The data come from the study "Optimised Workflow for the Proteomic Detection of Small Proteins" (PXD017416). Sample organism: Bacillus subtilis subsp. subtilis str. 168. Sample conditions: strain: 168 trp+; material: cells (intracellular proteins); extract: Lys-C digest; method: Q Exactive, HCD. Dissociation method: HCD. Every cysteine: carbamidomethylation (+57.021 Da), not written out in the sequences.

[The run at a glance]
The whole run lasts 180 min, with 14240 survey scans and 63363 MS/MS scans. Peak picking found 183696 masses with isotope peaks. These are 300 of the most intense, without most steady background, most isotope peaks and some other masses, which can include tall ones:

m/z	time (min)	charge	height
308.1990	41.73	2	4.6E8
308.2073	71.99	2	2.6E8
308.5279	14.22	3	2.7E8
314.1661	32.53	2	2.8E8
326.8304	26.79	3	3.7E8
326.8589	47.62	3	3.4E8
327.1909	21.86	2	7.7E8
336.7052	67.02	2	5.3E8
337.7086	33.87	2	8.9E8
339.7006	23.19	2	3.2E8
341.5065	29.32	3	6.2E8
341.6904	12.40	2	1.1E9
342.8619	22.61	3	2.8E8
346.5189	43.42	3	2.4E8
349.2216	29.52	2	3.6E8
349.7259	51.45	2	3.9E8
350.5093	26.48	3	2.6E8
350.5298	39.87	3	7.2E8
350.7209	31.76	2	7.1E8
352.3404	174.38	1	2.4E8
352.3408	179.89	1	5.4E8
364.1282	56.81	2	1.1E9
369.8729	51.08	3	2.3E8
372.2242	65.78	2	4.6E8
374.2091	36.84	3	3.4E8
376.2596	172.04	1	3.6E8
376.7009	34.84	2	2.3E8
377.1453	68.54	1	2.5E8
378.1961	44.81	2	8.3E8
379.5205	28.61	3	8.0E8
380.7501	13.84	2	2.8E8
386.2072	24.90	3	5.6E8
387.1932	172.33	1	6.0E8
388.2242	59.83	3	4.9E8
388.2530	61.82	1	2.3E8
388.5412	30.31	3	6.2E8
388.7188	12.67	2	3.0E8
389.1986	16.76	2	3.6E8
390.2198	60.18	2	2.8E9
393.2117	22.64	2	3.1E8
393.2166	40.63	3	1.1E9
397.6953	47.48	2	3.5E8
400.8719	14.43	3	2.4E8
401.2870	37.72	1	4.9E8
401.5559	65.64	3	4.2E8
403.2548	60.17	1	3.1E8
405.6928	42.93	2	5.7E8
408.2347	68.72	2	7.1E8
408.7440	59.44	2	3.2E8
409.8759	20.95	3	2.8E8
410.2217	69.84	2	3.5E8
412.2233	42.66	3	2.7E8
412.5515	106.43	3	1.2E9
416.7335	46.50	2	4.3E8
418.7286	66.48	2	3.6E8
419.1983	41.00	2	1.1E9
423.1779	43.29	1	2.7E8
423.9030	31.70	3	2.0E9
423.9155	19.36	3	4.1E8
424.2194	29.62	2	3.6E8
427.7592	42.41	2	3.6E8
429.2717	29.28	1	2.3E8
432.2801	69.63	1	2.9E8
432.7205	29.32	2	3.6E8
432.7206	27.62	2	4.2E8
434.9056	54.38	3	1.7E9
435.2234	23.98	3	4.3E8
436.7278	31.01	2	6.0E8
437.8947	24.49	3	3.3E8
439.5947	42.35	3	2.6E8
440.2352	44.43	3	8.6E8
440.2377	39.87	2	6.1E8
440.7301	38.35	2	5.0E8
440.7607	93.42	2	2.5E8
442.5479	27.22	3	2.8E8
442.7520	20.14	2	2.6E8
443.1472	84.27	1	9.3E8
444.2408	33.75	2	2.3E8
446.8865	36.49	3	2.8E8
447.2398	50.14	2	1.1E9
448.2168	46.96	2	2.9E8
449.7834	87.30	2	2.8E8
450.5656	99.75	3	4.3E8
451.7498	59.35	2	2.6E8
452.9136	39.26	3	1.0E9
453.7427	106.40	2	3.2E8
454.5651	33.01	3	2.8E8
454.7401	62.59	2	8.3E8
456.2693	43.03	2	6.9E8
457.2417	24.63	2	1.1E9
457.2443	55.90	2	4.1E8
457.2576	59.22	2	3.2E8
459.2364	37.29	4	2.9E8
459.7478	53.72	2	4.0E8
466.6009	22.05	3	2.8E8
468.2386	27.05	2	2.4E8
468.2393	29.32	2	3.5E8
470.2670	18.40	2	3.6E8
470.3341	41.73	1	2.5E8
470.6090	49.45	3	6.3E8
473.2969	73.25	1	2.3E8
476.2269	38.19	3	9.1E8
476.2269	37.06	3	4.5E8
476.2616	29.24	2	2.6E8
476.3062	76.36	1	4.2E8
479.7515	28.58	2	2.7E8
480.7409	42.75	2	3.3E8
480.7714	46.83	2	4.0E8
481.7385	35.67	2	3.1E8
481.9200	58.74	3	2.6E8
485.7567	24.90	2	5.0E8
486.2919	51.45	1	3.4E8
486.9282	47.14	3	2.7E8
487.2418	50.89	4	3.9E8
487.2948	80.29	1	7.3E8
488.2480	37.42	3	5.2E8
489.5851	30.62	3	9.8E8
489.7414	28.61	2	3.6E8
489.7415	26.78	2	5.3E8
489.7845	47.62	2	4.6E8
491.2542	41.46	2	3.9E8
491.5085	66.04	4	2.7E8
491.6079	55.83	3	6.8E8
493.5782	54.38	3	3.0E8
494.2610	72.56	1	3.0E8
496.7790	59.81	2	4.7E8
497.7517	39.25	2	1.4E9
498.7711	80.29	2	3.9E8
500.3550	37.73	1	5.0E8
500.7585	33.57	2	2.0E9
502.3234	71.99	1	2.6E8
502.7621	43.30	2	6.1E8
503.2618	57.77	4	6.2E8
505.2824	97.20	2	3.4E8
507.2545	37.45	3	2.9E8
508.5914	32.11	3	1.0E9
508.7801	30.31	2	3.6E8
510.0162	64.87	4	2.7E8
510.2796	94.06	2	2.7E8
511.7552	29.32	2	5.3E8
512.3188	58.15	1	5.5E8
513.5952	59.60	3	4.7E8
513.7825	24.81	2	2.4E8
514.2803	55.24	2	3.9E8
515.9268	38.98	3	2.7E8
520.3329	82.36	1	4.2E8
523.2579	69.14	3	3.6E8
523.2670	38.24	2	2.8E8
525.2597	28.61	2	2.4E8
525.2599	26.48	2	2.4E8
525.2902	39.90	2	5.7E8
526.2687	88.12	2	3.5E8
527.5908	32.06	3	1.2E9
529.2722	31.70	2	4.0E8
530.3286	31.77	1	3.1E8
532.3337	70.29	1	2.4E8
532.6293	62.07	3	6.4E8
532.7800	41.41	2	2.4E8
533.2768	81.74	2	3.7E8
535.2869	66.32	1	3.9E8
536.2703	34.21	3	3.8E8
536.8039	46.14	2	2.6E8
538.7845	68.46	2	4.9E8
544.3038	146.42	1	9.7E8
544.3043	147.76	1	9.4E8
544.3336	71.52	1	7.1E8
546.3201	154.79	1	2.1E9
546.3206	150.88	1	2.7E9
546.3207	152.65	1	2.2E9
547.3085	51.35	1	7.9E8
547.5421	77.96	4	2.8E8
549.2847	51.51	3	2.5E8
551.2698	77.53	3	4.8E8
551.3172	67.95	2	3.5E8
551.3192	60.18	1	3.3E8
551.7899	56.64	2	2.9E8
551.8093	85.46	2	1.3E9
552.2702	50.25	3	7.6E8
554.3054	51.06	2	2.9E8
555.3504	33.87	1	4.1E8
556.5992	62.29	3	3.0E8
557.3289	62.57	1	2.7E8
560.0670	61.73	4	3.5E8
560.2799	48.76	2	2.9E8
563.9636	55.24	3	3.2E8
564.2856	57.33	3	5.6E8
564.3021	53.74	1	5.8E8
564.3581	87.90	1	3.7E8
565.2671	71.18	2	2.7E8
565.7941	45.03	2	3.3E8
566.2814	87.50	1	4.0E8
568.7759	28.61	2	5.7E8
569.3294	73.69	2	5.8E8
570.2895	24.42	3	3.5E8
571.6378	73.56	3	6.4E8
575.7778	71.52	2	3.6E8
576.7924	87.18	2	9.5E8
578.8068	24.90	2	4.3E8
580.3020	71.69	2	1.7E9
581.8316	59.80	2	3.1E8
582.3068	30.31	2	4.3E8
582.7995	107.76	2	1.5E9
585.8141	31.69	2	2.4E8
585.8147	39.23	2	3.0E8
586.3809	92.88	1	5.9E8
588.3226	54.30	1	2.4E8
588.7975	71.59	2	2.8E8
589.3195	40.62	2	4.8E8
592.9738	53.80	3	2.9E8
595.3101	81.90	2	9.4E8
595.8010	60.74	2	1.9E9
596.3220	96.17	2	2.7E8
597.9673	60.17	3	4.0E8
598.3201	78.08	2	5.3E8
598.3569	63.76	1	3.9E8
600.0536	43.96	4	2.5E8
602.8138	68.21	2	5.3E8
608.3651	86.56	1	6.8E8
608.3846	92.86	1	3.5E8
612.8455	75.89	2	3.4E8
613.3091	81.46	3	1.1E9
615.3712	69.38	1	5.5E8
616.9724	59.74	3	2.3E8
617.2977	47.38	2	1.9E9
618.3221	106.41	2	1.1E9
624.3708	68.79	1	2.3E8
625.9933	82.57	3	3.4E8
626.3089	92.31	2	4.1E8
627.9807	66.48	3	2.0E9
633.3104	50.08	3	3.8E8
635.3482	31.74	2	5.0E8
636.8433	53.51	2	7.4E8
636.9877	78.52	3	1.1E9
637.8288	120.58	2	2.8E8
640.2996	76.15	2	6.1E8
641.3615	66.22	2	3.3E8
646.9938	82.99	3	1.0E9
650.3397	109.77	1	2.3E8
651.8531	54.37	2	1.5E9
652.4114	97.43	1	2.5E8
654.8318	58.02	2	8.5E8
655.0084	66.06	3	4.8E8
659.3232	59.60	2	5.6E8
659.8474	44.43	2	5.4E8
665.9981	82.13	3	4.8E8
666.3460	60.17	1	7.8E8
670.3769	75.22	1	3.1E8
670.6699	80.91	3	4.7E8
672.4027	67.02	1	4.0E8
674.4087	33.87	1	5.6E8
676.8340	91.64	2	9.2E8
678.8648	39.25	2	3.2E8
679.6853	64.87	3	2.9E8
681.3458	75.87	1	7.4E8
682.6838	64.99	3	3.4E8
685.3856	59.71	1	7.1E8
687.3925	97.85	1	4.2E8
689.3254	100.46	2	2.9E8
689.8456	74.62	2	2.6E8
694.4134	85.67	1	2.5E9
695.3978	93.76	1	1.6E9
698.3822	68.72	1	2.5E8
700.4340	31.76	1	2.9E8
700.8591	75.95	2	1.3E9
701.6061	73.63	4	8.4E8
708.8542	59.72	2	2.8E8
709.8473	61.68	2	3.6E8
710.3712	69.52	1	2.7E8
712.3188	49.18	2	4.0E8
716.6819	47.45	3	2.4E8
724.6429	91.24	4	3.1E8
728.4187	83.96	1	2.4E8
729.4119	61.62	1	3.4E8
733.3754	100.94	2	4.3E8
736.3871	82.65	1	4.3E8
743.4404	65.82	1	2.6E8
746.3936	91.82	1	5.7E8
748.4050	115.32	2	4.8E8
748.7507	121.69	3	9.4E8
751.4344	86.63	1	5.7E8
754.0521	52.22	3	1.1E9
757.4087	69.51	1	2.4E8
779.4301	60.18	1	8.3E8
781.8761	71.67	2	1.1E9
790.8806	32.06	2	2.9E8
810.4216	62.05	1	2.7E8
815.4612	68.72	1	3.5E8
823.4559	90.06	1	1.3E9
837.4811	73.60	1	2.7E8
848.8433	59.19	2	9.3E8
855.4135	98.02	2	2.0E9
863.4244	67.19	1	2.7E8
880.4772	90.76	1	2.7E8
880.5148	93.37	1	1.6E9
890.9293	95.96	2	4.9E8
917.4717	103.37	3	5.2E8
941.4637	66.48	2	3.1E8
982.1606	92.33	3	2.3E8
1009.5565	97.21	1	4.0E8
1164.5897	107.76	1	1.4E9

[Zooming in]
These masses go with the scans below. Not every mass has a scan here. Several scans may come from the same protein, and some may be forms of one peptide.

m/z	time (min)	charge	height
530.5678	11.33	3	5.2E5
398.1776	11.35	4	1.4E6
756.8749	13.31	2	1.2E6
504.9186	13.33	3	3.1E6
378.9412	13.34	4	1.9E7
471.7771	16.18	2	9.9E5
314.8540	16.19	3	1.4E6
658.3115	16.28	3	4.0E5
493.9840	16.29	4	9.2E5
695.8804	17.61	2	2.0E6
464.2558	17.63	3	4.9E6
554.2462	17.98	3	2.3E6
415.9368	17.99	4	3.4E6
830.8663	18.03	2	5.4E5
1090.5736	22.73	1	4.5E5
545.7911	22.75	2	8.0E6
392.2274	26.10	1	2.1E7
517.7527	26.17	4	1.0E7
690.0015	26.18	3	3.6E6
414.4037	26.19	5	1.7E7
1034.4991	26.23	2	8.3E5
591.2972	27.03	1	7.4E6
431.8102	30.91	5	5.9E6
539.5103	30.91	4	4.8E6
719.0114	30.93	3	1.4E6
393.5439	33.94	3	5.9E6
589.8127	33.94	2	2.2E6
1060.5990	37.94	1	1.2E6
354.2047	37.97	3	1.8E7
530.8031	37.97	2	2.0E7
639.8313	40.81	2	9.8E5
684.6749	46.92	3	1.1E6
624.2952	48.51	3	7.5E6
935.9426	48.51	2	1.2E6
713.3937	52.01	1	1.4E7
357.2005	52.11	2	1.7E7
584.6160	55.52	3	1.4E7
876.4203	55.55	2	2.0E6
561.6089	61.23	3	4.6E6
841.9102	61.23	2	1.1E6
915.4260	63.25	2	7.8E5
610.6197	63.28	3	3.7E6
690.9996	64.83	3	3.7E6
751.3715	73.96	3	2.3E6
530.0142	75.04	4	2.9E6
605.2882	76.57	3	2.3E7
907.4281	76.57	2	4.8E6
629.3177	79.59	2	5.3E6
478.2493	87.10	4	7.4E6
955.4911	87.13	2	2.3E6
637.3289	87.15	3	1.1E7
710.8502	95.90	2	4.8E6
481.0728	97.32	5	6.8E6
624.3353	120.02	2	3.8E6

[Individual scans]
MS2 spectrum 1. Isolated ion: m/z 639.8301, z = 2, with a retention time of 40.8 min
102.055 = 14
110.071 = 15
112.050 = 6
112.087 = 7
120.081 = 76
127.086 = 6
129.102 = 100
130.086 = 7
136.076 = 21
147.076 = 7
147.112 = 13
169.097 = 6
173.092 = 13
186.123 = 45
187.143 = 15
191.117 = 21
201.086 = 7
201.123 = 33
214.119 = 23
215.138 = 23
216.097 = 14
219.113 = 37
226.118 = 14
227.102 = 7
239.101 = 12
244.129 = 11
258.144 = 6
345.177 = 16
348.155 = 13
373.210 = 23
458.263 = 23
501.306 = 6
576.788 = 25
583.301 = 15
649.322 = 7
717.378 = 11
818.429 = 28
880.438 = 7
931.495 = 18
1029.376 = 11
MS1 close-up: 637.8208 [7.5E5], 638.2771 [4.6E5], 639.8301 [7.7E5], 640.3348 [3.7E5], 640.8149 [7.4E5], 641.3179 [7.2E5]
Matched peaks:
y1 147.112
y3 373.210
y4 501.306
y6 717.378
y7 818.429
y8 931.495
b2 219.113
b3 348.155
y1-H2O 129.102
y1-NH3 130.086
y2-H2O 258.144
a2 191.117
internal TDK 345.177
imm E 102.055
imm F 120.081
Possible sequences:
  FAEITTDKPEK - 99%

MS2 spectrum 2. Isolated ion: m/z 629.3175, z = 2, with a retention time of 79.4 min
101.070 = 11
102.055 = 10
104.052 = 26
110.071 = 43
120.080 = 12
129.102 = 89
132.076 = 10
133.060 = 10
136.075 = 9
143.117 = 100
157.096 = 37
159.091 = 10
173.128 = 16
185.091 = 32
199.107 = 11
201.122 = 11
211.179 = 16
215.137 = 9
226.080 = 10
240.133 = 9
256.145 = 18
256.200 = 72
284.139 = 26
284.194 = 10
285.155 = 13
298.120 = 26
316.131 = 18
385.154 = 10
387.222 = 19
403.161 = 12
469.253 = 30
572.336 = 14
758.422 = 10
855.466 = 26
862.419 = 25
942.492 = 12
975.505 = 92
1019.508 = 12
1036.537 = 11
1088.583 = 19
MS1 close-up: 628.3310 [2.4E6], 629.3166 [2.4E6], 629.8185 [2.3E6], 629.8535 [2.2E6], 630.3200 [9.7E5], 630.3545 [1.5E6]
Matched peaks:
y4 387.222
y6 572.336
y7 758.422
y8 855.466
y9 942.492
b2 185.091
b3 316.131
b4 403.161
b3-H2O 298.120
b4-H2O 385.154
a2 157.096
internal PWGK 469.253
imm M 104.052
imm W 159.091
Possible sequences:
  SPMSPWGKPTLG - 99%

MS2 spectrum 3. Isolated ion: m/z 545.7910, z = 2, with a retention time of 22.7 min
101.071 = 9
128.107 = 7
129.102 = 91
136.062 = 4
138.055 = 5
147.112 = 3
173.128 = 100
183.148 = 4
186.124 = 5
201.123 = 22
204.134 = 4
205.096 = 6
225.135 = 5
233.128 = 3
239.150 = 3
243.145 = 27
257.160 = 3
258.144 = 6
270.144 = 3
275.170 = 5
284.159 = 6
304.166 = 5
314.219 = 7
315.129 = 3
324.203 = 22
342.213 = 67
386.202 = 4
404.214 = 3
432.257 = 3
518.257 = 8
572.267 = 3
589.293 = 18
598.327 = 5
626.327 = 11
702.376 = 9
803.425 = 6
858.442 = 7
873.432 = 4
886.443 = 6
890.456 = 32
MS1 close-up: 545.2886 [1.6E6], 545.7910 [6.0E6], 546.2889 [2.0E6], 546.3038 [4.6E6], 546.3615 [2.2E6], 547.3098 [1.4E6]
Matched peaks:
y1 147.112
y2 275.170
y3 404.214
y4 518.257
y5 589.293
y6 702.376
y7 803.425
y8 890.456
b2 201.123
y1-H2O 129.102
y2-H2O 257.160
y2-NH3 258.144
y3-H2O 386.202
y5-NH3 572.267
y8-NH3 873.432
b3-H2O 270.144
a2 173.128
internal ANE 315.129
imm Q 101.071
Possible sequences:
  TVSTIANEQK - 99%

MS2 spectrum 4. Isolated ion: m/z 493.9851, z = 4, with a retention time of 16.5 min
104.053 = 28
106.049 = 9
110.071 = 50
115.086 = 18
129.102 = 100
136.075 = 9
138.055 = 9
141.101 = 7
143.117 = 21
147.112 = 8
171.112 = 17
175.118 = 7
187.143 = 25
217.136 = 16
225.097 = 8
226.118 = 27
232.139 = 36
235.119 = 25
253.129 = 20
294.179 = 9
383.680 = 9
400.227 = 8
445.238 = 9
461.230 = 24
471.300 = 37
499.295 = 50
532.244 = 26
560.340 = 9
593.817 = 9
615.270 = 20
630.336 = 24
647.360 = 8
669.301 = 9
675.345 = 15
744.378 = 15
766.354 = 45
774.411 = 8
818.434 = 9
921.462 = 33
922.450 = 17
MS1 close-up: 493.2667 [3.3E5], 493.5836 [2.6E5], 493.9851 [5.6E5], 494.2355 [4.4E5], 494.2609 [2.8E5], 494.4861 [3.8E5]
Matched peaks:
y1 175.118
y2 232.139
y6 532.244
y7 669.301
y8 766.354
y8^2 383.680
y12^2 615.270
b4 400.227
b5 499.295
b6 630.336
b7 744.378
a5 471.300
imm M 104.053
imm H 110.071
Possible sequences:
  VRGSVMNPNDHPHGGGEGR - 99%

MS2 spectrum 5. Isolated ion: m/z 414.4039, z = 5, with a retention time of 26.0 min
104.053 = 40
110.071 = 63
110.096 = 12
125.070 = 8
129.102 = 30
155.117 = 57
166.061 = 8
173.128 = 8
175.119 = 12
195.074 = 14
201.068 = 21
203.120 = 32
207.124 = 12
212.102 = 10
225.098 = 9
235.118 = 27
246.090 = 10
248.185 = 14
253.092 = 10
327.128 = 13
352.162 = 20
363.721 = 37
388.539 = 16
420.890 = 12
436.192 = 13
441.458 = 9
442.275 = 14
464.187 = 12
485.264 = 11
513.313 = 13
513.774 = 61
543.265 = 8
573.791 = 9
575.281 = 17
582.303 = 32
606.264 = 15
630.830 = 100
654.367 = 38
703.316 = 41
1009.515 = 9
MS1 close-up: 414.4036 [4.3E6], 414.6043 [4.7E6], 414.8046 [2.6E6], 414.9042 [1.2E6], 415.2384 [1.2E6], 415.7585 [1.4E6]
Matched peaks:
y1 175.119
y4 442.275
y5 513.313
y7^2 363.721
y10^2 485.264
y11^2 513.774
y12^2 582.303
y12^3 388.539
y13^2 630.830
y13^3 420.890
y17^3 575.281
y11-NH3 1009.515
y12-NH3^2 573.791
a2 203.120
internal HP-CO 207.124
internal NP 212.102
internal DH-CO 225.098
internal HP 235.118
internal MN 246.090
internal DH 253.092
internal PND 327.128
internal PNDH 464.187
imm M 104.053
imm H 110.071
Possible sequences:
  VMNPNDHPHGGGEGRAPIGR - 90%

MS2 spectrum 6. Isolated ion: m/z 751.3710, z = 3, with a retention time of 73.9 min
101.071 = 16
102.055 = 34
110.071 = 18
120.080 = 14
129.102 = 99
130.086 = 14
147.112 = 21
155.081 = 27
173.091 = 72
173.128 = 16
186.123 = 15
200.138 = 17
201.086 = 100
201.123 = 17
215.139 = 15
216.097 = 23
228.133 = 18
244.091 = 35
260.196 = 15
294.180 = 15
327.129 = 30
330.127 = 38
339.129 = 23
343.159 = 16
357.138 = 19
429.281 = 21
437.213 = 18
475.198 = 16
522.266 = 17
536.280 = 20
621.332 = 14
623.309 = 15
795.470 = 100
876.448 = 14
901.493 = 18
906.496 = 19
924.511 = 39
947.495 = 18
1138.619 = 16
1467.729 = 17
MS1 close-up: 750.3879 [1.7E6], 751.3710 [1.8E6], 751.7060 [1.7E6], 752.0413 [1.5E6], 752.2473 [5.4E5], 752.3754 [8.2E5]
Matched peaks:
y1 147.112
y2 260.196
y7 795.470
y8 924.511
y13 1467.729
b2 201.086
b3 330.127
y1-H2O 129.102
y1-NH3 130.086
y8-H2O 906.496
a2 173.091
internal LN-CO 200.138
internal NT 216.097
internal LN 228.133
internal NE 244.091
internal NEV 343.159
internal PTTH 437.213
internal PTTHV 536.280
imm E 102.055
imm H 110.071
Possible sequences:
  AEELNEVNTDNVEPTTHVLK - 90%

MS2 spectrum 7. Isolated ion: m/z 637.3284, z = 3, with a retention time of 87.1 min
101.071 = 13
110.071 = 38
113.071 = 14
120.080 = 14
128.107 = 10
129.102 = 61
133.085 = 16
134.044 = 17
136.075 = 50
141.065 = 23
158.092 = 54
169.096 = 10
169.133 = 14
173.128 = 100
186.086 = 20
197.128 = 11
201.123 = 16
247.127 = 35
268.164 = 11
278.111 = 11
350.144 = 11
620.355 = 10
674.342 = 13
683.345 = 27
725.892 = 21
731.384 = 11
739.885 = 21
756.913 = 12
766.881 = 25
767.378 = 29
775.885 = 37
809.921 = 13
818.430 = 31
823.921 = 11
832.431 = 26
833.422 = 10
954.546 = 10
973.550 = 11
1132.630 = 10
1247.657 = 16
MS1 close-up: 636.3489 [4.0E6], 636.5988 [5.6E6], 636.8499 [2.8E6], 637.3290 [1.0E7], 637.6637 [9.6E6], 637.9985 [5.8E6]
Matched peaks:
y1 134.044
y2 247.127
y10 1132.630
y11 1247.657
y13^2 756.913
b2 186.086
b14^2 775.885
b15^2 832.431
b14-H2O^2 766.881
b14-NH3^2 767.378
b15-NH3^2 823.921
a2 158.092
internal AP 169.096
internal VP-CO 169.133
internal SI-CO 173.128
internal VP 197.128
internal SI 201.123
internal PDH 350.144
imm H 110.071
imm Y 136.075
Possible sequences:
  NAPDHKDGYIRVPSILD - 90%

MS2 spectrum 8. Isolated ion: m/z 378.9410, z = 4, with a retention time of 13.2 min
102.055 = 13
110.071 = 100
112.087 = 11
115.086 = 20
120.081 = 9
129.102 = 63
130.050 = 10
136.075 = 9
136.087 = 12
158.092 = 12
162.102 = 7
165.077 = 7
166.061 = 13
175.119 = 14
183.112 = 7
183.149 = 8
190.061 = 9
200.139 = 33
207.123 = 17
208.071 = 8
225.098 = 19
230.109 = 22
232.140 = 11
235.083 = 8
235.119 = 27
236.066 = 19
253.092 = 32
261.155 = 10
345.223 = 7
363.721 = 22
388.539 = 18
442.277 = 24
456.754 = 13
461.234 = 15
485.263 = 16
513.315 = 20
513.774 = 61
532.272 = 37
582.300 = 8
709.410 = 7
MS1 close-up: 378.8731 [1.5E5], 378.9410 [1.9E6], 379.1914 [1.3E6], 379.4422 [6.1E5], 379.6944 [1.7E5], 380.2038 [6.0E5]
Compared with scan 5, this peptide measures about 555.25 Da lighter. The peaks in common include that scan's y1, y4, y5, y7^2, y10^2, y11^2, y12^2 and y12^3.
Matched peaks:
y1 175.119
y2 232.140
y3 345.223
y4 442.277
y5 513.315
y7^2 363.721
y9^2 456.754
y10^2 485.263
y11^2 513.774
y12^2 582.300
y12^3 388.539
b2 253.092
y1-NH3 158.092
y7-NH3 709.410
b2-H2O 235.083
a2 225.098
internal HP-CO 207.123
internal HP 235.119
imm E 102.055
imm H 110.071
imm R-NH3 112.087
Possible sequences:
  DHPHGGGEGRAPIGR - 99%

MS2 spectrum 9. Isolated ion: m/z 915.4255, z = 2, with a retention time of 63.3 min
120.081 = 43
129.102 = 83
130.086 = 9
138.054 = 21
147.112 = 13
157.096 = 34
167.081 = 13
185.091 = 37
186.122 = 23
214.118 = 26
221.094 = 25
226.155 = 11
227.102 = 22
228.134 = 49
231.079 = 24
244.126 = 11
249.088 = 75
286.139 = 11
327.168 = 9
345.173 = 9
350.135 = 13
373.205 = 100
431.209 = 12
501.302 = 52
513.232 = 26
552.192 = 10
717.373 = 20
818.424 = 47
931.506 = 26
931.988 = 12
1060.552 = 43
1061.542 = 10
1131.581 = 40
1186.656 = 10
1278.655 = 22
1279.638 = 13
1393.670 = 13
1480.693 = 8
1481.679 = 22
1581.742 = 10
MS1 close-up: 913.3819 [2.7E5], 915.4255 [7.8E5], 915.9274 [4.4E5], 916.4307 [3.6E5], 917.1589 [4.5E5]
Against scan 1, the neutral mass is about 551.19 Da heavier. Recurring here: scan 1's y1, y3, y4, y6, y7 and y8.
Matched peaks:
y1 147.112
y3 373.205
y4 501.302
y6 717.373
y7 818.424
y8 931.506
y9 1060.552
y10 1131.581
y11 1278.655
y12 1393.670
y13 1480.693
y14 1581.742
b2 249.088
b3 350.135
b5 552.192
y1-H2O 129.102
y1-NH3 130.086
b2-CH4SO 185.091
b2-H2O 231.079
b3-CH4SO 286.139
a2 221.094
internal KP 226.155
internal PE 227.102
internal DK 244.126
internal TDK 345.173
internal ITTD 431.209
imm F 120.081
Possible sequences:
  M[Oxidation]TTSDFAEITTDKPEK - 99%

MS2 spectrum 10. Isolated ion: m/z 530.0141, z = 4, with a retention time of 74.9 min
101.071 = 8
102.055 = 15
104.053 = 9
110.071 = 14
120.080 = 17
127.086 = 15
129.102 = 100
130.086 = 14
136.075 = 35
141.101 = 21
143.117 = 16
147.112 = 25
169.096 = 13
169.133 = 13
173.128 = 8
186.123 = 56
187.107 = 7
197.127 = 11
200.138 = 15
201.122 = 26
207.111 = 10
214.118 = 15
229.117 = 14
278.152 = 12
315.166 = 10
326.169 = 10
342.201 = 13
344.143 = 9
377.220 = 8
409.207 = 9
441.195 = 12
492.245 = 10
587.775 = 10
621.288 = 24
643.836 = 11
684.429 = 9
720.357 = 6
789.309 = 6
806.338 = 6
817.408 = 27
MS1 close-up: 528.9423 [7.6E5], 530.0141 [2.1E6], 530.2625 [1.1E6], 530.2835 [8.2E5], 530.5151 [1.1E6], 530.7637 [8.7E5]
Matched peaks:
y1 147.112
y2 278.152
y3 377.220
y4 492.245
y5 621.288
y6 720.357
y7 817.408
y7^2 409.207
b2 214.118
y1-H2O 129.102
y1-NH3 130.086
a2 186.123
internal PVE 326.169
internal VED 344.143
internal PVED 441.195
imm E 102.055
imm M 104.053
Possible sequences:
  NVMREDEAGKGLPVEDVMK - 90%

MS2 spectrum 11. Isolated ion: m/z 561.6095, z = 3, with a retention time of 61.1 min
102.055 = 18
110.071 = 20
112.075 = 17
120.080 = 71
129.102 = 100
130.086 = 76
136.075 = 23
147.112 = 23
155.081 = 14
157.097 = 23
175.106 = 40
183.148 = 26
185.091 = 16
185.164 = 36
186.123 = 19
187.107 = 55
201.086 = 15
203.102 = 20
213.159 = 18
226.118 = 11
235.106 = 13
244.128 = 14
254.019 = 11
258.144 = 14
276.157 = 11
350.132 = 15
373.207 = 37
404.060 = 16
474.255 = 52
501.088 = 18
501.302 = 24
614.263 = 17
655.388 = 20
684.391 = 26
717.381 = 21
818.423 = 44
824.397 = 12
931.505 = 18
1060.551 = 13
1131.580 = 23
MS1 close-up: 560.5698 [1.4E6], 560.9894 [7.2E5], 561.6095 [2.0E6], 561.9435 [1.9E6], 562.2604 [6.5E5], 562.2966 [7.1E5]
Relative to scan 1, this peptide measures about 404.16 Da heavier. Shared peaks include scan 1's y1, y3, y4, y6, y7 and y8.
Matched peaks:
y1 147.112
y2 276.157
y3 373.207
y3^2 187.107
y4 501.302
y6 717.381
y7 818.423
y8 931.505
y9 1060.551
y10 1131.580
b2 203.102
y1-H2O 129.102
y1-NH3 130.086
y2-H2O 258.144
b2-H2O 185.091
a2 175.106
internal AE 201.086
internal DK 244.128
internal SDF 350.132
imm E 102.055
imm F 120.080
Possible sequences:
  TTSDFAEITTDKPEK - 99%

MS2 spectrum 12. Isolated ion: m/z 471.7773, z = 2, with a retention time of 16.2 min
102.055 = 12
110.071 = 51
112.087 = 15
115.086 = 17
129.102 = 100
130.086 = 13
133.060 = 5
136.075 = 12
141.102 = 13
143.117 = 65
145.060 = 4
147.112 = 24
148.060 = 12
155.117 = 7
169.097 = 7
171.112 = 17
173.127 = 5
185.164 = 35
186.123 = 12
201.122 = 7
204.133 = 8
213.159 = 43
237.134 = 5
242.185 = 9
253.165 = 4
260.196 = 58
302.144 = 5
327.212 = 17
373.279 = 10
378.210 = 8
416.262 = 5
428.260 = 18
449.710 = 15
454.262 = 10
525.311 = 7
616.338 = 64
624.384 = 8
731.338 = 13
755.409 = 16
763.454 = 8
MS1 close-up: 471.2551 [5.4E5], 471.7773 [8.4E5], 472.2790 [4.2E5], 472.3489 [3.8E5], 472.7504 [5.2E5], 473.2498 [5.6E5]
Matched peaks:
y6 616.338
b2 171.112
b3 327.212
b5 525.311
b6 624.384
y2-H2O 145.060
y3-NH3 302.144
y7-NH3 755.409
y7-NH3^2 378.210
b7-NH3 763.454
a2 143.117
imm R-NH3 112.087
Possible sequences:
  GIRPTVRGS - 98%

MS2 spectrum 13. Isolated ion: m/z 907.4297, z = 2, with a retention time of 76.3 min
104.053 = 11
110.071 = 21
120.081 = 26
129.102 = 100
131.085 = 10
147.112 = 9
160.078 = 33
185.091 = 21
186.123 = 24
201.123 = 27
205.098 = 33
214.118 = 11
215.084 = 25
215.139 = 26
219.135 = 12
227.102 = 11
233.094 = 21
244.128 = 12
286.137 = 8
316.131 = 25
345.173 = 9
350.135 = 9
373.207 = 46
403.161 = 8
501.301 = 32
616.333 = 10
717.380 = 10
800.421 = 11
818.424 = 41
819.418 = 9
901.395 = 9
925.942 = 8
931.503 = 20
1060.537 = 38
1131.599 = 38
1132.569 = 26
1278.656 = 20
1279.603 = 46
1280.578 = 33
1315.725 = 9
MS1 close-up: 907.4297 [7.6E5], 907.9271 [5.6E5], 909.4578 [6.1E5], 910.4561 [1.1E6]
Compared with scan 9, the neutral mass is about 15.99 Da lighter. Shared peaks include scan 9's y3, y4, y6, y7, y8, y9, y10 and y11. Moved by the same mass: that scan's b2 to 233.094.
Matched peaks:
y1 147.112
y3 373.207
y4 501.301
y5 616.333
y6 717.380
y7 818.424
y8 931.503
y9 1060.537
y10 1131.599
y11 1278.656
b2 233.094
y1-H2O 129.102
y7-H2O 800.421
b2-H2O 215.084
b3-H2O 316.131
b4-H2O 403.161
a2 205.098
internal IT 215.139
internal PE 227.102
internal DK 244.128
internal TDK 345.173
internal SDF 350.135
imm M 104.053
imm F 120.081
Possible sequences:
  MTTSDFAEITTDKPEK - 99%

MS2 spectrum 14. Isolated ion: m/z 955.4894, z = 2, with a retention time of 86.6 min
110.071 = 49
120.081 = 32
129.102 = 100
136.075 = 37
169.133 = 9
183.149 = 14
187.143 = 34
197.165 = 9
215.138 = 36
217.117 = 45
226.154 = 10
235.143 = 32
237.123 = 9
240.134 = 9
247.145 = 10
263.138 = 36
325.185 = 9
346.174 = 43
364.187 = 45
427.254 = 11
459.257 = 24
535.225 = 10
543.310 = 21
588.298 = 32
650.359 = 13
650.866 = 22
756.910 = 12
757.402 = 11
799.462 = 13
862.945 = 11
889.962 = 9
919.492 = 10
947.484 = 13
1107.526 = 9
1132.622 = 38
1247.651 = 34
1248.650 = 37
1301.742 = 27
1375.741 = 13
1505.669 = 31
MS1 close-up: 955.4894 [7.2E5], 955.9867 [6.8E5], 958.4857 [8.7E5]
The same neutral mass as scan 7, at another charge and at about the same time. Recurring here: scan 7's y10, y11 and y13^2.
Matched peaks:
y7 799.462
y10 1132.622
y11 1247.651
y12 1375.741
y13^2 756.910
y15^2 862.945
b5 535.225
y16-NH3^2 889.962
imm H 110.071
imm Y 136.075
y11 iso1 1248.650
Possible sequences:
  NAPDHKDGYIRVPSILD - 90%

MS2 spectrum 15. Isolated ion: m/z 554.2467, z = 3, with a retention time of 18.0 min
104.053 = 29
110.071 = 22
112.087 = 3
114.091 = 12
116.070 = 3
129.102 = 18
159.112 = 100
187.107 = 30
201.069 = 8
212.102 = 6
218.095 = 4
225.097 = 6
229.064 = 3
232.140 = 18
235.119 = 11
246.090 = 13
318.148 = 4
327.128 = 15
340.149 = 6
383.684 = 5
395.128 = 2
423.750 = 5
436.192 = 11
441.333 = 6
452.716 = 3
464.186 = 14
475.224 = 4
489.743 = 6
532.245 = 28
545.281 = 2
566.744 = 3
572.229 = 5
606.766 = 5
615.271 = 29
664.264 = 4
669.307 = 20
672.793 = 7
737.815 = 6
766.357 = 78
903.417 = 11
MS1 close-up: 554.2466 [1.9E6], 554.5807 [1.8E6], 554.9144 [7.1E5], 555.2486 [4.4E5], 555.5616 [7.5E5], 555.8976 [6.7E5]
Against scan 4, the neutral mass is about 312.19 Da lighter. The peaks in common include scan 4's y2, y6, y7, y8, y8^2 and y12^2. Shifted by that mass: that scan's b5 to 187.107 (b2 here), b6 to 318.148 (b3 here).
Matched peaks:
y2 232.140
y5 475.224
y6 532.245
y7 669.307
y8 766.357
y8^2 383.684
y9 903.417
y11^2 566.744
y12^2 615.271
y14^2 737.815
b2 187.107
b3 318.148
a2 159.112
internal NP 212.102
internal MN-CO 218.095
internal HP 235.119
internal MN 246.090
internal PND 327.128
internal PNDH 464.186
imm M 104.053
imm H 110.071
imm R-NH3 112.087
Possible sequences:
  SVMNPNDHPHGGGEGR - 99%

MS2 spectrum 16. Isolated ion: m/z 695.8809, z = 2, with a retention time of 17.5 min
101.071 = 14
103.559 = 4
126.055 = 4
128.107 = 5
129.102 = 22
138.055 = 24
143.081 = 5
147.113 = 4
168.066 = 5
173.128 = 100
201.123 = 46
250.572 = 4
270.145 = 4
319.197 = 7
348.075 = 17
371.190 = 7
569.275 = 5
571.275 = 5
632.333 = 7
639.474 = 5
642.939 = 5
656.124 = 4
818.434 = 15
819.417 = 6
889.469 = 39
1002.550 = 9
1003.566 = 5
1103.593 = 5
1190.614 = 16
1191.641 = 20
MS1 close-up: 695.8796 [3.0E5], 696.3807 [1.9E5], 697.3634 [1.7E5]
Against scan 3, the neutral mass is about 300.18 Da heavier. Recurring here: scan 3's b2 and y1. Shifted by that mass: that scan's y4 to 818.434 (y7 here), y5 to 889.469 (y8 here), y6 to 1002.550 (y9 here), y7 to 1103.593 (y10 here), y8 to 1190.614 (y11 here).
Matched peaks:
y1 147.113
y3 319.197
y7 818.434
y8 889.469
y9 1002.550
y10 1103.593
y11 1190.614
b2 201.123
y1-H2O 129.102
b3-H2O 270.145
b4-H2O 371.190
a2 173.128
imm Q 101.071
Possible sequences:
  TVSTIANEQKTAK - 99%

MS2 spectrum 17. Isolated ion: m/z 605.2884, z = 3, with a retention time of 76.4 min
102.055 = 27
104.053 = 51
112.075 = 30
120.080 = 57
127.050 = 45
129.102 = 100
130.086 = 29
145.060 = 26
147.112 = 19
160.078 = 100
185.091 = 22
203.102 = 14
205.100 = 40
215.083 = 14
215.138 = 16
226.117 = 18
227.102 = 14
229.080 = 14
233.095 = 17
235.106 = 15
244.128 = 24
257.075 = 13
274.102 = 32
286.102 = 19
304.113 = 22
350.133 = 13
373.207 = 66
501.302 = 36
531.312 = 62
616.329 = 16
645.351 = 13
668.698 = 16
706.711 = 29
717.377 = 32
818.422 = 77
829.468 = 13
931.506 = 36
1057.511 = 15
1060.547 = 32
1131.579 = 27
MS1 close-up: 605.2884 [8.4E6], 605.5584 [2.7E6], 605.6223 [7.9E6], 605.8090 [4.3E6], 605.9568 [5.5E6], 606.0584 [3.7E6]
The same neutral mass as scan 13, at another charge and at about the same time. Shared peaks include scan 13's y3, y4, y5, y6, y7, y8, y9 and y10.
Matched peaks:
y1 147.112
y3 373.207
y4 501.302
y5 616.329
y6 717.377
y7 818.422
y8 931.506
y9 1060.547
y10 1131.579
b2 233.095
y1-H2O 129.102
y1-NH3 130.086
b2-H2O 215.083
a2 205.100
internal TT-H2O 185.091
internal TT 203.102
internal IT 215.138
internal PE 227.102
internal DK 244.128
internal TSD-H2O 286.102
internal TSD 304.113
internal SDF 350.133
imm E 102.055
imm M 104.053
imm F 120.080
Possible sequences:
  MTTSDFAEITTDKPEK - 99%

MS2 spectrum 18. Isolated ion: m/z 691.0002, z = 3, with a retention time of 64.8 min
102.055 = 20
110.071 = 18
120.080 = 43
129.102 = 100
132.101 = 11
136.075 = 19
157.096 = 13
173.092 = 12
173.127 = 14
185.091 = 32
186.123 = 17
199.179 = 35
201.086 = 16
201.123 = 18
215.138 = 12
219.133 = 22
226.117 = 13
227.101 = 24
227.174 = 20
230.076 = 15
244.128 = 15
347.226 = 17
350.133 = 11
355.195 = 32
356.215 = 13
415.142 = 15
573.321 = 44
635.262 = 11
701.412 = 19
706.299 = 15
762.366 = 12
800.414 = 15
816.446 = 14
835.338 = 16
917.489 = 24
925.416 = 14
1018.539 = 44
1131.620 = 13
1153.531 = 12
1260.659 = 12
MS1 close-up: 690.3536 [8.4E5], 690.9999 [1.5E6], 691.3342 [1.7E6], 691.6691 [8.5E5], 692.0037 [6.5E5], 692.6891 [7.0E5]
Matched peaks:
y1 132.101
y2 219.133
y3 347.226
y5 573.321
y6 701.412
y7 816.446
y8 917.489
y9 1018.539
y10 1131.620
y11 1260.659
y2-H2O 201.123
internal SDF 350.133
internal KPE 355.195
imm E 102.055
imm F 120.080
Possible sequences:
  GMTTSDFAEITTDKPEKSL - 99%

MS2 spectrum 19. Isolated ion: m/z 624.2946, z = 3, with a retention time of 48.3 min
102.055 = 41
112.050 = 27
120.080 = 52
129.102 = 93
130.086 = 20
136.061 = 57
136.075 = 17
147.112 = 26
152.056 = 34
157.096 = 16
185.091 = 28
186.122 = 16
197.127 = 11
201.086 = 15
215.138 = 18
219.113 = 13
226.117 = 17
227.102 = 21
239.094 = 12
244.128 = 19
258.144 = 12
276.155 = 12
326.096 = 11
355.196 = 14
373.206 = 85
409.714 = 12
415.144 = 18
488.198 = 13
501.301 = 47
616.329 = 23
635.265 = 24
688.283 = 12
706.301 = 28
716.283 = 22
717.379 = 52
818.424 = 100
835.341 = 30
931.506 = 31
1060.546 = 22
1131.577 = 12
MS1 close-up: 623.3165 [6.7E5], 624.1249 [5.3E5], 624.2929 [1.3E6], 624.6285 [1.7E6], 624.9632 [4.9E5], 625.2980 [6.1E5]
Compared with scan 13, this peptide measures about 57.02 Da heavier. The peaks in common include that scan's y3, y4, y5, y6, y7, y8, y9 and y10.
Matched peaks:
y1 147.112
y2 276.155
y3 373.206
y4 501.301
y5 616.329
y6 717.379
y7 818.424
y7^2 409.714
y8 931.506
y9 1060.546
y10 1131.577
y1-H2O 129.102
y1-NH3 130.086
y2-H2O 258.144
y3-H2O 355.196
internal IT-H2O 197.127
internal AE 201.086
internal IT 215.138
internal FA 219.113
internal PE 227.102
internal DK 244.128
imm E 102.055
imm F 120.080
Possible sequences:
  GMTTSDFAEITTDKPEK - 99%

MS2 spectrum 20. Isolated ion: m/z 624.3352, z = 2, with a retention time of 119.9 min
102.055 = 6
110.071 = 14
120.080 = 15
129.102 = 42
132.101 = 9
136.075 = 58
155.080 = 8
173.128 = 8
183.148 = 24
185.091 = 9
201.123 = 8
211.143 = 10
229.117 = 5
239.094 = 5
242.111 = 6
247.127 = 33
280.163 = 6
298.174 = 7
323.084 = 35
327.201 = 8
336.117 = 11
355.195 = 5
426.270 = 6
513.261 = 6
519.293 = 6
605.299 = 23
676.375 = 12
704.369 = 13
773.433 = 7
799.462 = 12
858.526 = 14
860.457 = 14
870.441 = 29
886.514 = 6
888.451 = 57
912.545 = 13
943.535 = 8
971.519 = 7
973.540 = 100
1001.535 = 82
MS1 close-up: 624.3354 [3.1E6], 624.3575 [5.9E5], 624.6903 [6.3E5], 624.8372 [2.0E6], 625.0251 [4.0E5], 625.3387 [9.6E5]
Matched peaks:
y2 247.127
y7 799.462
y8 912.545
b3 336.117
b5 605.299
b6 704.369
b8 888.451
b9 1001.535
y2-H2O 229.117
b8-H2O 870.441
a6 676.375
a8 860.457
a9 973.540
internal SI-CO 173.128
internal PS 185.091
internal SI 201.123
internal PSI-H2O 280.163
internal PSI 298.174
imm Y 136.075
Possible sequences:
  DGYIRVPSILD - 99%

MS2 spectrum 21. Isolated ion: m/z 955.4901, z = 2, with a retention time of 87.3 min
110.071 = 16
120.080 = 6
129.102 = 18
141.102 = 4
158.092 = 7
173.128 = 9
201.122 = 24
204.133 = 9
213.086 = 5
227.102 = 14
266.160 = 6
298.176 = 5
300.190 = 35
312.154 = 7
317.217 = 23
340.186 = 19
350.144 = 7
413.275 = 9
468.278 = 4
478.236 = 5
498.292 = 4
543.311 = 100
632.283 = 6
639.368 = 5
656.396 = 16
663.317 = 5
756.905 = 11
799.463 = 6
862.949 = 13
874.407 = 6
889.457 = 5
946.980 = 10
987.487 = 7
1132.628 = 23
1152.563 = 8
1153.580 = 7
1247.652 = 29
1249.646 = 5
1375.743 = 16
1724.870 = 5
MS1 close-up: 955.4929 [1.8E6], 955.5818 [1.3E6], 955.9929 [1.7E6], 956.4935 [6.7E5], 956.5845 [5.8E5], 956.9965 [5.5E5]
The same precursor as scan 14. The peaks in common include scan 14's y7, y10, y11, y12, y13^2 and y15^2.
Matched peaks:
y7 799.463
y10 1132.628
y11 1247.652
y12 1375.743
y13^2 756.905
y15 1724.870
y15^2 862.949
b6 663.317
y16-H2O^2 889.457
a2 158.092
precursor-NH3^2 946.980
internal PSI 298.176
internal PDH 350.144
internal PDHK 478.236
imm H 110.071
Possible sequences:
  NAPDHKDGYIRVPSILD - 90%

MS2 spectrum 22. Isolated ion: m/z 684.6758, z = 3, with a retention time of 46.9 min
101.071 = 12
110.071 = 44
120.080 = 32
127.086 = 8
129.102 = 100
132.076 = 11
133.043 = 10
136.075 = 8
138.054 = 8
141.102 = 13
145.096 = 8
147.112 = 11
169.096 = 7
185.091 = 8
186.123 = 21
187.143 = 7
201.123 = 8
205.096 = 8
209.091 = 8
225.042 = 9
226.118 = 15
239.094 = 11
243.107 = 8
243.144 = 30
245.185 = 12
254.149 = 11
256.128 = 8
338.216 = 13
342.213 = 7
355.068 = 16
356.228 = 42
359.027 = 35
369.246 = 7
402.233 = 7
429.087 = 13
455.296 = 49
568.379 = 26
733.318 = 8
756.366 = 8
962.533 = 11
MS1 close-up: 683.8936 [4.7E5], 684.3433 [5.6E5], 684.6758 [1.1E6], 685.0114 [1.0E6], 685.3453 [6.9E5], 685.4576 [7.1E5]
Matched peaks:
y8 733.318
b4 402.233
a2 145.096
imm Q 101.071
imm H 110.071
imm F 120.080
Possible sequences:
  TAKTLQGFQSEKTGSGHFGA - 60%
  none of these - 40%

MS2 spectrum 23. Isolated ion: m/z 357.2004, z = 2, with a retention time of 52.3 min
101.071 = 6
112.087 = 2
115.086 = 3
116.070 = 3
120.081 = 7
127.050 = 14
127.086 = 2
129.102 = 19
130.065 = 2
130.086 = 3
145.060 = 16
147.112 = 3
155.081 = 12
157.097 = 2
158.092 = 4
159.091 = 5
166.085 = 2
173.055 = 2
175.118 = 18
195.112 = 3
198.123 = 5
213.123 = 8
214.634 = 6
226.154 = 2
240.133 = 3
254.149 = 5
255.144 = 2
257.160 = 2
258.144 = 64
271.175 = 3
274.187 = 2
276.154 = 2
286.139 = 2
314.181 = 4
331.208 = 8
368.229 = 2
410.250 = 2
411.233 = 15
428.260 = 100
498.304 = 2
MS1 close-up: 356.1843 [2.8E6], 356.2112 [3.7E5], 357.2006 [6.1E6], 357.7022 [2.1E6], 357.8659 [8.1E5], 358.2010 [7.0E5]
Matched peaks:
y2 274.187
y3 331.208
y4 428.260
y4^2 214.634
y5^2 271.175
b2 173.055
b3 286.139
y2-NH3 257.160
y3-NH3 314.181
y4-H2O 410.250
y4-NH3 411.233
a2 145.060
a3 258.144
internal PG-CO 127.086
internal PG 155.081
imm R-NH3 112.087
Possible sequences:
  DGIPGRV - 90%

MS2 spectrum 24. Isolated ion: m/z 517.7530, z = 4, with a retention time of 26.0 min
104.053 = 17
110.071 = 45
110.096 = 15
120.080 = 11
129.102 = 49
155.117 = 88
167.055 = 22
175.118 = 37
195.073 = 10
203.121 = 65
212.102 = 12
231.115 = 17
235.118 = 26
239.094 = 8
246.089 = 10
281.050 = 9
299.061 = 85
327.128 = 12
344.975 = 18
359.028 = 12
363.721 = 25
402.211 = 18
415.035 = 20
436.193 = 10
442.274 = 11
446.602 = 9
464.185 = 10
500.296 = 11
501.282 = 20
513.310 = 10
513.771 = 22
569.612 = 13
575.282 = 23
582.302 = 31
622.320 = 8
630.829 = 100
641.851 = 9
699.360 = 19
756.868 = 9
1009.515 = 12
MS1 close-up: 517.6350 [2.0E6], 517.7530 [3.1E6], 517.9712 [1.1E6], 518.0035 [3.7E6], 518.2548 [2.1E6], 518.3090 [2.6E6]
Same neutral mass as scan 5, at another charge and at about the same time. The peaks in common include scan 5's y1, y4, y5, y7^2, y11^2, y12^2, y13^2 and y17^3.
Matched peaks:
y1 175.118
y4 442.274
y5 513.310
y7^2 363.721
y11^2 513.771
y12^2 582.302
y13^2 630.829
y14^2 699.360
y15^2 756.868
y17^3 575.282
b2 231.115
y11-NH3 1009.515
y13-NH3^2 622.320
a2 203.121
internal NP 212.102
internal HP 235.118
internal MN 246.089
internal PND 327.128
internal PNDH 464.185
imm M 104.053
imm H 110.071
Possible sequences:
  VMNPNDHPHGGGEGRAPIGR - 99%

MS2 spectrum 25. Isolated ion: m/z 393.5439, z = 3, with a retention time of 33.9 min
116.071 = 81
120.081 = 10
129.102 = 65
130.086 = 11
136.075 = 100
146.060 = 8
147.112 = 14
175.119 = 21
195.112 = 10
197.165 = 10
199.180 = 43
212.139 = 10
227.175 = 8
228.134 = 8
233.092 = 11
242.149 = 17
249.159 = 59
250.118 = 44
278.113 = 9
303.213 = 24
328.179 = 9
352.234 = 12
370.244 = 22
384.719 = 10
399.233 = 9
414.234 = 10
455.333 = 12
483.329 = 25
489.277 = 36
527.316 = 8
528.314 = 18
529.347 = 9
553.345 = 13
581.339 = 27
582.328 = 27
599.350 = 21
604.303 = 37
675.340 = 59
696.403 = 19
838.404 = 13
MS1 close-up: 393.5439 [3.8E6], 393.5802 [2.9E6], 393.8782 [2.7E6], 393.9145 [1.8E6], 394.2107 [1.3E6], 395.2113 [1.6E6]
Matched peaks:
y1 175.119
y2 303.213
y4 489.277
y5 604.303
y6 675.340
y7 838.404
b2 227.175
a2 199.180
imm Y 136.075
Possible sequences:
  LINYADGEKR - 99%

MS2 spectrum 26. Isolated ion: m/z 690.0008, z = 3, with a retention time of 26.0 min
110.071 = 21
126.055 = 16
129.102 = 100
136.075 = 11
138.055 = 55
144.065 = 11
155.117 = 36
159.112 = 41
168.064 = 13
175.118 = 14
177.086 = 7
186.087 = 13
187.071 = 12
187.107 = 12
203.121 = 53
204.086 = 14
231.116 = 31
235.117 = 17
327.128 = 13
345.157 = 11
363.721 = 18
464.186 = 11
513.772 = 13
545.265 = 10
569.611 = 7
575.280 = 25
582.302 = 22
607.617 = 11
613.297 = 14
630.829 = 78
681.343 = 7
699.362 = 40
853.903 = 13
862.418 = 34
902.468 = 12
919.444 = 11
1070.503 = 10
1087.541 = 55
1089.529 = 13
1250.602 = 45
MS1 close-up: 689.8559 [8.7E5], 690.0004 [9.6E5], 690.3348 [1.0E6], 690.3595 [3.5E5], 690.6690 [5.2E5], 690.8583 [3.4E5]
The same neutral mass as scan 24, in a different charge state and at about the same time. Recurring here: that scan's b2, y1, y7^2, y11^2, y12^2, y13^2, y14^2 and y17^3.
Matched peaks:
y1 175.118
y7^2 363.721
y11^2 513.772
y12^2 582.302
y13^2 630.829
y14^2 699.362
y17^2 862.418
y17^3 575.280
y18^2 919.444
y18^3 613.297
b2 231.116
b3 345.157
y17-NH3^2 853.903
a2 203.121
internal PND 327.128
internal PNDH 464.186
imm H 110.071
Possible sequences:
  VMNPNDHPHGGGEGRAPIGR - 90%

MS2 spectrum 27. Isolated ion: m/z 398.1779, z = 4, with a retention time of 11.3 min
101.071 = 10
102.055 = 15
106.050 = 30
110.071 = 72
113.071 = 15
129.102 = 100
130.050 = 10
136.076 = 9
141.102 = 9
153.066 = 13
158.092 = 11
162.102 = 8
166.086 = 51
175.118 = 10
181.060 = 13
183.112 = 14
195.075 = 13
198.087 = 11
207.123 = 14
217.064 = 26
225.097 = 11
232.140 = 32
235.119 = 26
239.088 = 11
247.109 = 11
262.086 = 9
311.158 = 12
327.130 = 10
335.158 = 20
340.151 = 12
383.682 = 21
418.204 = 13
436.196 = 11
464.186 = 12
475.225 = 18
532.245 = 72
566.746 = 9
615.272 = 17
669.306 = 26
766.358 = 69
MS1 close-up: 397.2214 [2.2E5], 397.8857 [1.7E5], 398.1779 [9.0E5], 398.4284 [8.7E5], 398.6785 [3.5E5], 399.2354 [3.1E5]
Relative to scan 15, the neutral mass is about 71.04 Da lighter. The peaks in common include that scan's y2, y5, y6, y7, y8, y8^2 and y11^2. Shifted by that mass: that scan's b3 to 247.109 (b2 here).
Matched peaks:
y1 175.118
y2 232.140
y4 418.204
y5 475.225
y6 532.245
y7 669.306
y7^2 335.158
y8 766.358
y8^2 383.682
y10^3 340.151
y11^2 566.746
b2 247.109
y1-NH3 158.092
b2-CH4SO 183.112
internal HP-CO 207.123
internal HP 235.119
internal M[Oxidation]N 262.086
internal PND 327.130
internal PNDH 464.186
imm E 102.055
imm H 110.071
Possible sequences:
  VM[Oxidation]NPNDHPHGGGEGR - 99%

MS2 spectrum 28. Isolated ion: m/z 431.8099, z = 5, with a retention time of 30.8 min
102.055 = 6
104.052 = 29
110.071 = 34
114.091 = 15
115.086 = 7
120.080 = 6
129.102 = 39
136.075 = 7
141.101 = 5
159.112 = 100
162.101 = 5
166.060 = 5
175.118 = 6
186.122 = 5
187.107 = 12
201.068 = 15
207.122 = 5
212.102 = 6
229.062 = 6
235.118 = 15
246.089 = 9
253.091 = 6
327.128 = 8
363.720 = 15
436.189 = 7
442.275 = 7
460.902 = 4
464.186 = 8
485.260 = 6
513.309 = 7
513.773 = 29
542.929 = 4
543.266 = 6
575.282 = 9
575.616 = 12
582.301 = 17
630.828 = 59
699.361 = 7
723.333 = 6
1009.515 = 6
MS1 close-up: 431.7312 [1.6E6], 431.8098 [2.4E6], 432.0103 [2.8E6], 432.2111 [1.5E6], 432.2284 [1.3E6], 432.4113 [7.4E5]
Relative to scan 5, the neutral mass is about 87.03 Da heavier. Shared peaks include that scan's y4, y5, y7^2, y10^2, y11^2, y12^2, y13^2 and y17^3.
Matched peaks:
y1 175.118
y4 442.275
y5 513.309
y7^2 363.720
y10^2 485.260
y11^2 513.773
y12^2 582.301
y13^2 630.828
y14^2 699.361
y16^3 542.929
y17^3 575.282
b2 187.107
y11-NH3 1009.515
a2 159.112
internal HP-CO 207.122
internal NP 212.102
internal HP 235.118
internal MN 246.089
internal DH 253.091
internal PND 327.128
internal PNDH 464.186
imm E 102.055
imm M 104.052
imm H 110.071
y16^3 iso1 543.266
y17^3 iso1 575.616
Possible sequences:
  SVMNPNDHPHGGGEGRAPIGR - 99%

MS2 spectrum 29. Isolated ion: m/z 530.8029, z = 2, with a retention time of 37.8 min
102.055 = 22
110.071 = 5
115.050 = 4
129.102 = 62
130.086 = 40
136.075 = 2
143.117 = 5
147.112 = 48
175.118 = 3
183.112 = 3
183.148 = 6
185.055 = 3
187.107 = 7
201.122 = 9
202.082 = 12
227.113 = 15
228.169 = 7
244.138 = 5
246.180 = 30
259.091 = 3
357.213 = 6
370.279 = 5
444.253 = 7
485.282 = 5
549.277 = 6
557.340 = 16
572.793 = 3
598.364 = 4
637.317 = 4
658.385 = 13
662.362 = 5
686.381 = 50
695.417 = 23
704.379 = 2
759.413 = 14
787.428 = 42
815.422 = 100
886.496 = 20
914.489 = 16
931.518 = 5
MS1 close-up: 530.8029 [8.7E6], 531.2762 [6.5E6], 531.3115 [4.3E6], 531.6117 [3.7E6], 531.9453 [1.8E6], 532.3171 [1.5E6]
Matched peaks:
y1 147.112
y2 246.180
y6 704.379
b2 244.138
b4 444.253
b5 557.340
b6 686.381
b7 815.422
b8 914.489
y1-H2O 129.102
y1-NH3 130.086
y2-H2O 228.169
y3-H2O 357.213
b2-NH3 227.113
a6 658.385
a7 787.428
a8 886.496
internal IS-H2O 183.112
internal IS 201.122
internal EE 259.091
imm E 102.055
Possible sequences:
  SRISIEEVK - 99%

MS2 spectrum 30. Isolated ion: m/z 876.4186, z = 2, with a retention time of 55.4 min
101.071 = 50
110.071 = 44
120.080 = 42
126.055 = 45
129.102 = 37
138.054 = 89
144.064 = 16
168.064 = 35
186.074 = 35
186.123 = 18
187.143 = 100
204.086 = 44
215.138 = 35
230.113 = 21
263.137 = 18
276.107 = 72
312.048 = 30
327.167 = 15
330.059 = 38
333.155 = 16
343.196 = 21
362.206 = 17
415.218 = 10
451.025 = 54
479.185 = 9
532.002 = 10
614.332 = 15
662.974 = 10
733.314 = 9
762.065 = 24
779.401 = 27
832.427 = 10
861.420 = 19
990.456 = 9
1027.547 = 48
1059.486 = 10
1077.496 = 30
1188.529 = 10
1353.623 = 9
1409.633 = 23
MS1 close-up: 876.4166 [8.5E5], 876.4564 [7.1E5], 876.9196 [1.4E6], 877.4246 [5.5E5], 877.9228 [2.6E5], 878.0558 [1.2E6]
Matched peaks:
y8 733.314
y9 861.420
y10 990.456
y11 1077.496
y14 1409.633
b2 215.138
b3 343.196
y11-H2O 1059.486
y12-NH3 1188.529
a2 187.143
internal QGF 333.155
imm Q 101.071
imm H 110.071
imm F 120.080
Possible sequences:
  TLQGFQSEKTGSGHFGA - 90%

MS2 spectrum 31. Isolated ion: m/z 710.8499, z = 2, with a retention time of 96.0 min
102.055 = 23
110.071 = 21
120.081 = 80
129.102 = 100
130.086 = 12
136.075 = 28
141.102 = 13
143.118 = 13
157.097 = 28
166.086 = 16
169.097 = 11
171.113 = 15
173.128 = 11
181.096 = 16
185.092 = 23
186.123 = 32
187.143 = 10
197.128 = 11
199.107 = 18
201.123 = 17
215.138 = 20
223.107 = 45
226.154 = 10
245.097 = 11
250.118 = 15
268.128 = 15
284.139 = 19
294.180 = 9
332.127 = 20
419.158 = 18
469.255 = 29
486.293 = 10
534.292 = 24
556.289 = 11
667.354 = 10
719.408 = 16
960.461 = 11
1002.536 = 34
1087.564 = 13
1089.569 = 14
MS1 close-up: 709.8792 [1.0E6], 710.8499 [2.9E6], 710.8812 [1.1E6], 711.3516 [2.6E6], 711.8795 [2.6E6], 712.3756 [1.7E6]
Matched peaks:
y1 166.086
y2 223.107
y5 534.292
y7 719.408
y9 1002.536
y10 1089.569
b2 185.092
b3 332.127
b4 419.158
b3-CH4SO 268.128
a2 157.097
internal PWGK 469.255
internal PWGKPT 667.354
imm F 120.081
Possible sequences:
  SPM[Oxidation]SPWGKPTLGF - 99%

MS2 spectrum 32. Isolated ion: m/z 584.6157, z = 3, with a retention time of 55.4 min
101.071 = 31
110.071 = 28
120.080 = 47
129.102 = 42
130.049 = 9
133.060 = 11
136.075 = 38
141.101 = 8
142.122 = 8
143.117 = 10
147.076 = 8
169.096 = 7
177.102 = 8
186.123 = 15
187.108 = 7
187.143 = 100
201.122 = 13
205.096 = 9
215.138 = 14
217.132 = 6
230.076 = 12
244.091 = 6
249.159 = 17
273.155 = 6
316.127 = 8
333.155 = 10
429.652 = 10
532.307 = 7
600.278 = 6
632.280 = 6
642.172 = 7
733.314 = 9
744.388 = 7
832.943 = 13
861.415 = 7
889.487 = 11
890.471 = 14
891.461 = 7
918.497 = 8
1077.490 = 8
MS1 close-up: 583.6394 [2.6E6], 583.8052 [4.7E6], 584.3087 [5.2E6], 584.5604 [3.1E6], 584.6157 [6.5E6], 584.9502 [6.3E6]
Same neutral mass as scan 30, in a different charge state and at about the same time. Recurring here: that scan's b2, y8, y9 and y11.
Matched peaks:
y2 147.076
y7 632.280
y8 733.314
y9 861.415
y11 1077.490
b2 215.138
a2 187.143
internal QGF 333.155
imm Q 101.071
imm H 110.071
imm F 120.080
Possible sequences:
  TLQGFQSEKTGSGHFGA - 90%

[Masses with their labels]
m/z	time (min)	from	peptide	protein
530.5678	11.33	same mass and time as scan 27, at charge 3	VM[Oxidation]NPNDHPHGGGEGR	rplB
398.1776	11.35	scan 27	VM[Oxidation]NPNDHPHGGGEGR	rplB
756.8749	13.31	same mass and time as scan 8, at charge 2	DHPHGGGEGRAPIGR	rplB
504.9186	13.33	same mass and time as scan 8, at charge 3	DHPHGGGEGRAPIGR	rplB
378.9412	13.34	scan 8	DHPHGGGEGRAPIGR	rplB
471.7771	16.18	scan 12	GIRPTVRGS	rplB
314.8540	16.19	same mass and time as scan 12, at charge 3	GIRPTVRGS	rplB
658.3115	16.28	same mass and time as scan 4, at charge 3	VRGSVMNPNDHPHGGGEGR	rplB
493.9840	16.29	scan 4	VRGSVMNPNDHPHGGGEGR	rplB
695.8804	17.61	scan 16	TVSTIANEQKTAK	ywqC
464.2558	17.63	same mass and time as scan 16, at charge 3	TVSTIANEQKTAK	ywqC
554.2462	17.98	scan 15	SVMNPNDHPHGGGEGR	rplB
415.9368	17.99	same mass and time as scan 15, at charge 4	SVMNPNDHPHGGGEGR	rplB
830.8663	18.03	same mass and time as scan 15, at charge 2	SVMNPNDHPHGGGEGR	rplB
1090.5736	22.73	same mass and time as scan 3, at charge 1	TVSTIANEQK	ywqC
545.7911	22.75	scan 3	TVSTIANEQK	ywqC
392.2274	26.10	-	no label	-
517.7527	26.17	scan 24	VMNPNDHPHGGGEGRAPIGR	rplB
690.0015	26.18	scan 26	VMNPNDHPHGGGEGRAPIGR	rplB
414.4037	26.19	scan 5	VMNPNDHPHGGGEGRAPIGR	rplB
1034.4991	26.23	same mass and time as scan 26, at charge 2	VMNPNDHPHGGGEGRAPIGR	rplB
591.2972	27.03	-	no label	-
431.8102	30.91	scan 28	SVMNPNDHPHGGGEGRAPIGR	rplB
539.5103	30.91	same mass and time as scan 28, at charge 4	SVMNPNDHPHGGGEGRAPIGR	rplB
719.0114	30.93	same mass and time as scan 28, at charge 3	SVMNPNDHPHGGGEGRAPIGR	rplB
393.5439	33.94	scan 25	LINYADGEKR	rplB
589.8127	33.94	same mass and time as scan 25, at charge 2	LINYADGEKR	rplB
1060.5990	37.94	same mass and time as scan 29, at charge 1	SRISIEEVK	gatC
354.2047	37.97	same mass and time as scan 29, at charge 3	SRISIEEVK	gatC
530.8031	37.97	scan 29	SRISIEEVK	gatC
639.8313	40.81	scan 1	FAEITTDKPEK	rplB
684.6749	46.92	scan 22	TAKTLQGFQSEKTGSGHFGA (uncertain)	ywqC, if the peptide is right
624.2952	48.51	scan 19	GMTTSDFAEITTDKPEK	rplB
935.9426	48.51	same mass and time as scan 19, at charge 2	GMTTSDFAEITTDKPEK	rplB
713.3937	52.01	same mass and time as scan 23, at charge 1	DGIPGRV	rplB
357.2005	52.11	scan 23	DGIPGRV	rplB
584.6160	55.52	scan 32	TLQGFQSEKTGSGHFGA	ywqC
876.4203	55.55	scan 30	TLQGFQSEKTGSGHFGA	ywqC
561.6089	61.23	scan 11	TTSDFAEITTDKPEK	rplB
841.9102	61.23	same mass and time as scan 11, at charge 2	TTSDFAEITTDKPEK	rplB
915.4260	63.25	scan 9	M[Oxidation]TTSDFAEITTDKPEK	rplB
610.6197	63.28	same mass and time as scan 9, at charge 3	M[Oxidation]TTSDFAEITTDKPEK	rplB
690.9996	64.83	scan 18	GMTTSDFAEITTDKPEKSL	rplB
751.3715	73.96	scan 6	AEELNEVNTDNVEPTTHVLK	gatC
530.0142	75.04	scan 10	NVMREDEAGKGLPVEDVMK	gatC
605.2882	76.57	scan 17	MTTSDFAEITTDKPEK	rplB
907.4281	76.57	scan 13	MTTSDFAEITTDKPEK	rplB
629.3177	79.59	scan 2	SPMSPWGKPTLG	rplB
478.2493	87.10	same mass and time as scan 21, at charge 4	NAPDHKDGYIRVPSILD	gatC
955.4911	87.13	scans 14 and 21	NAPDHKDGYIRVPSILD	gatC
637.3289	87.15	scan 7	NAPDHKDGYIRVPSILD	gatC
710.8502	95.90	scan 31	SPM[Oxidation]SPWGKPTLGF	rplB
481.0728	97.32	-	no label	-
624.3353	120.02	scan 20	DGYIRVPSILD	gatC

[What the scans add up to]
- Scans 1, 2, 4, 5, 8, 9, 11, 12, 13, 15, 17, 18, 19, 23, 24, 25, 26, 27, 28 and 31: 16 peptides of Large ribosomal subunit protein uL2 (rplB, P42919). These scans cover residues 15-33, 72-78, 93-102, 215-243 and 245-257 of its 277 residues.
- Scans 3, 16, 30 and 32: 3 peptides of Probable capsular polysaccharide biosynthesis protein YwqC (ywqC, P96715). These scans cover residues 219-248 of its 248 residues. Scan 22 may belong here too.
- Scans 6, 7, 10, 14, 20, 21 and 29: 5 peptides of Glutamyl-tRNA(Gln) amidotransferase subunit C (gatC, O06492). These scans cover residues 2-10, 39-58 and 61-96 of its 96 residues.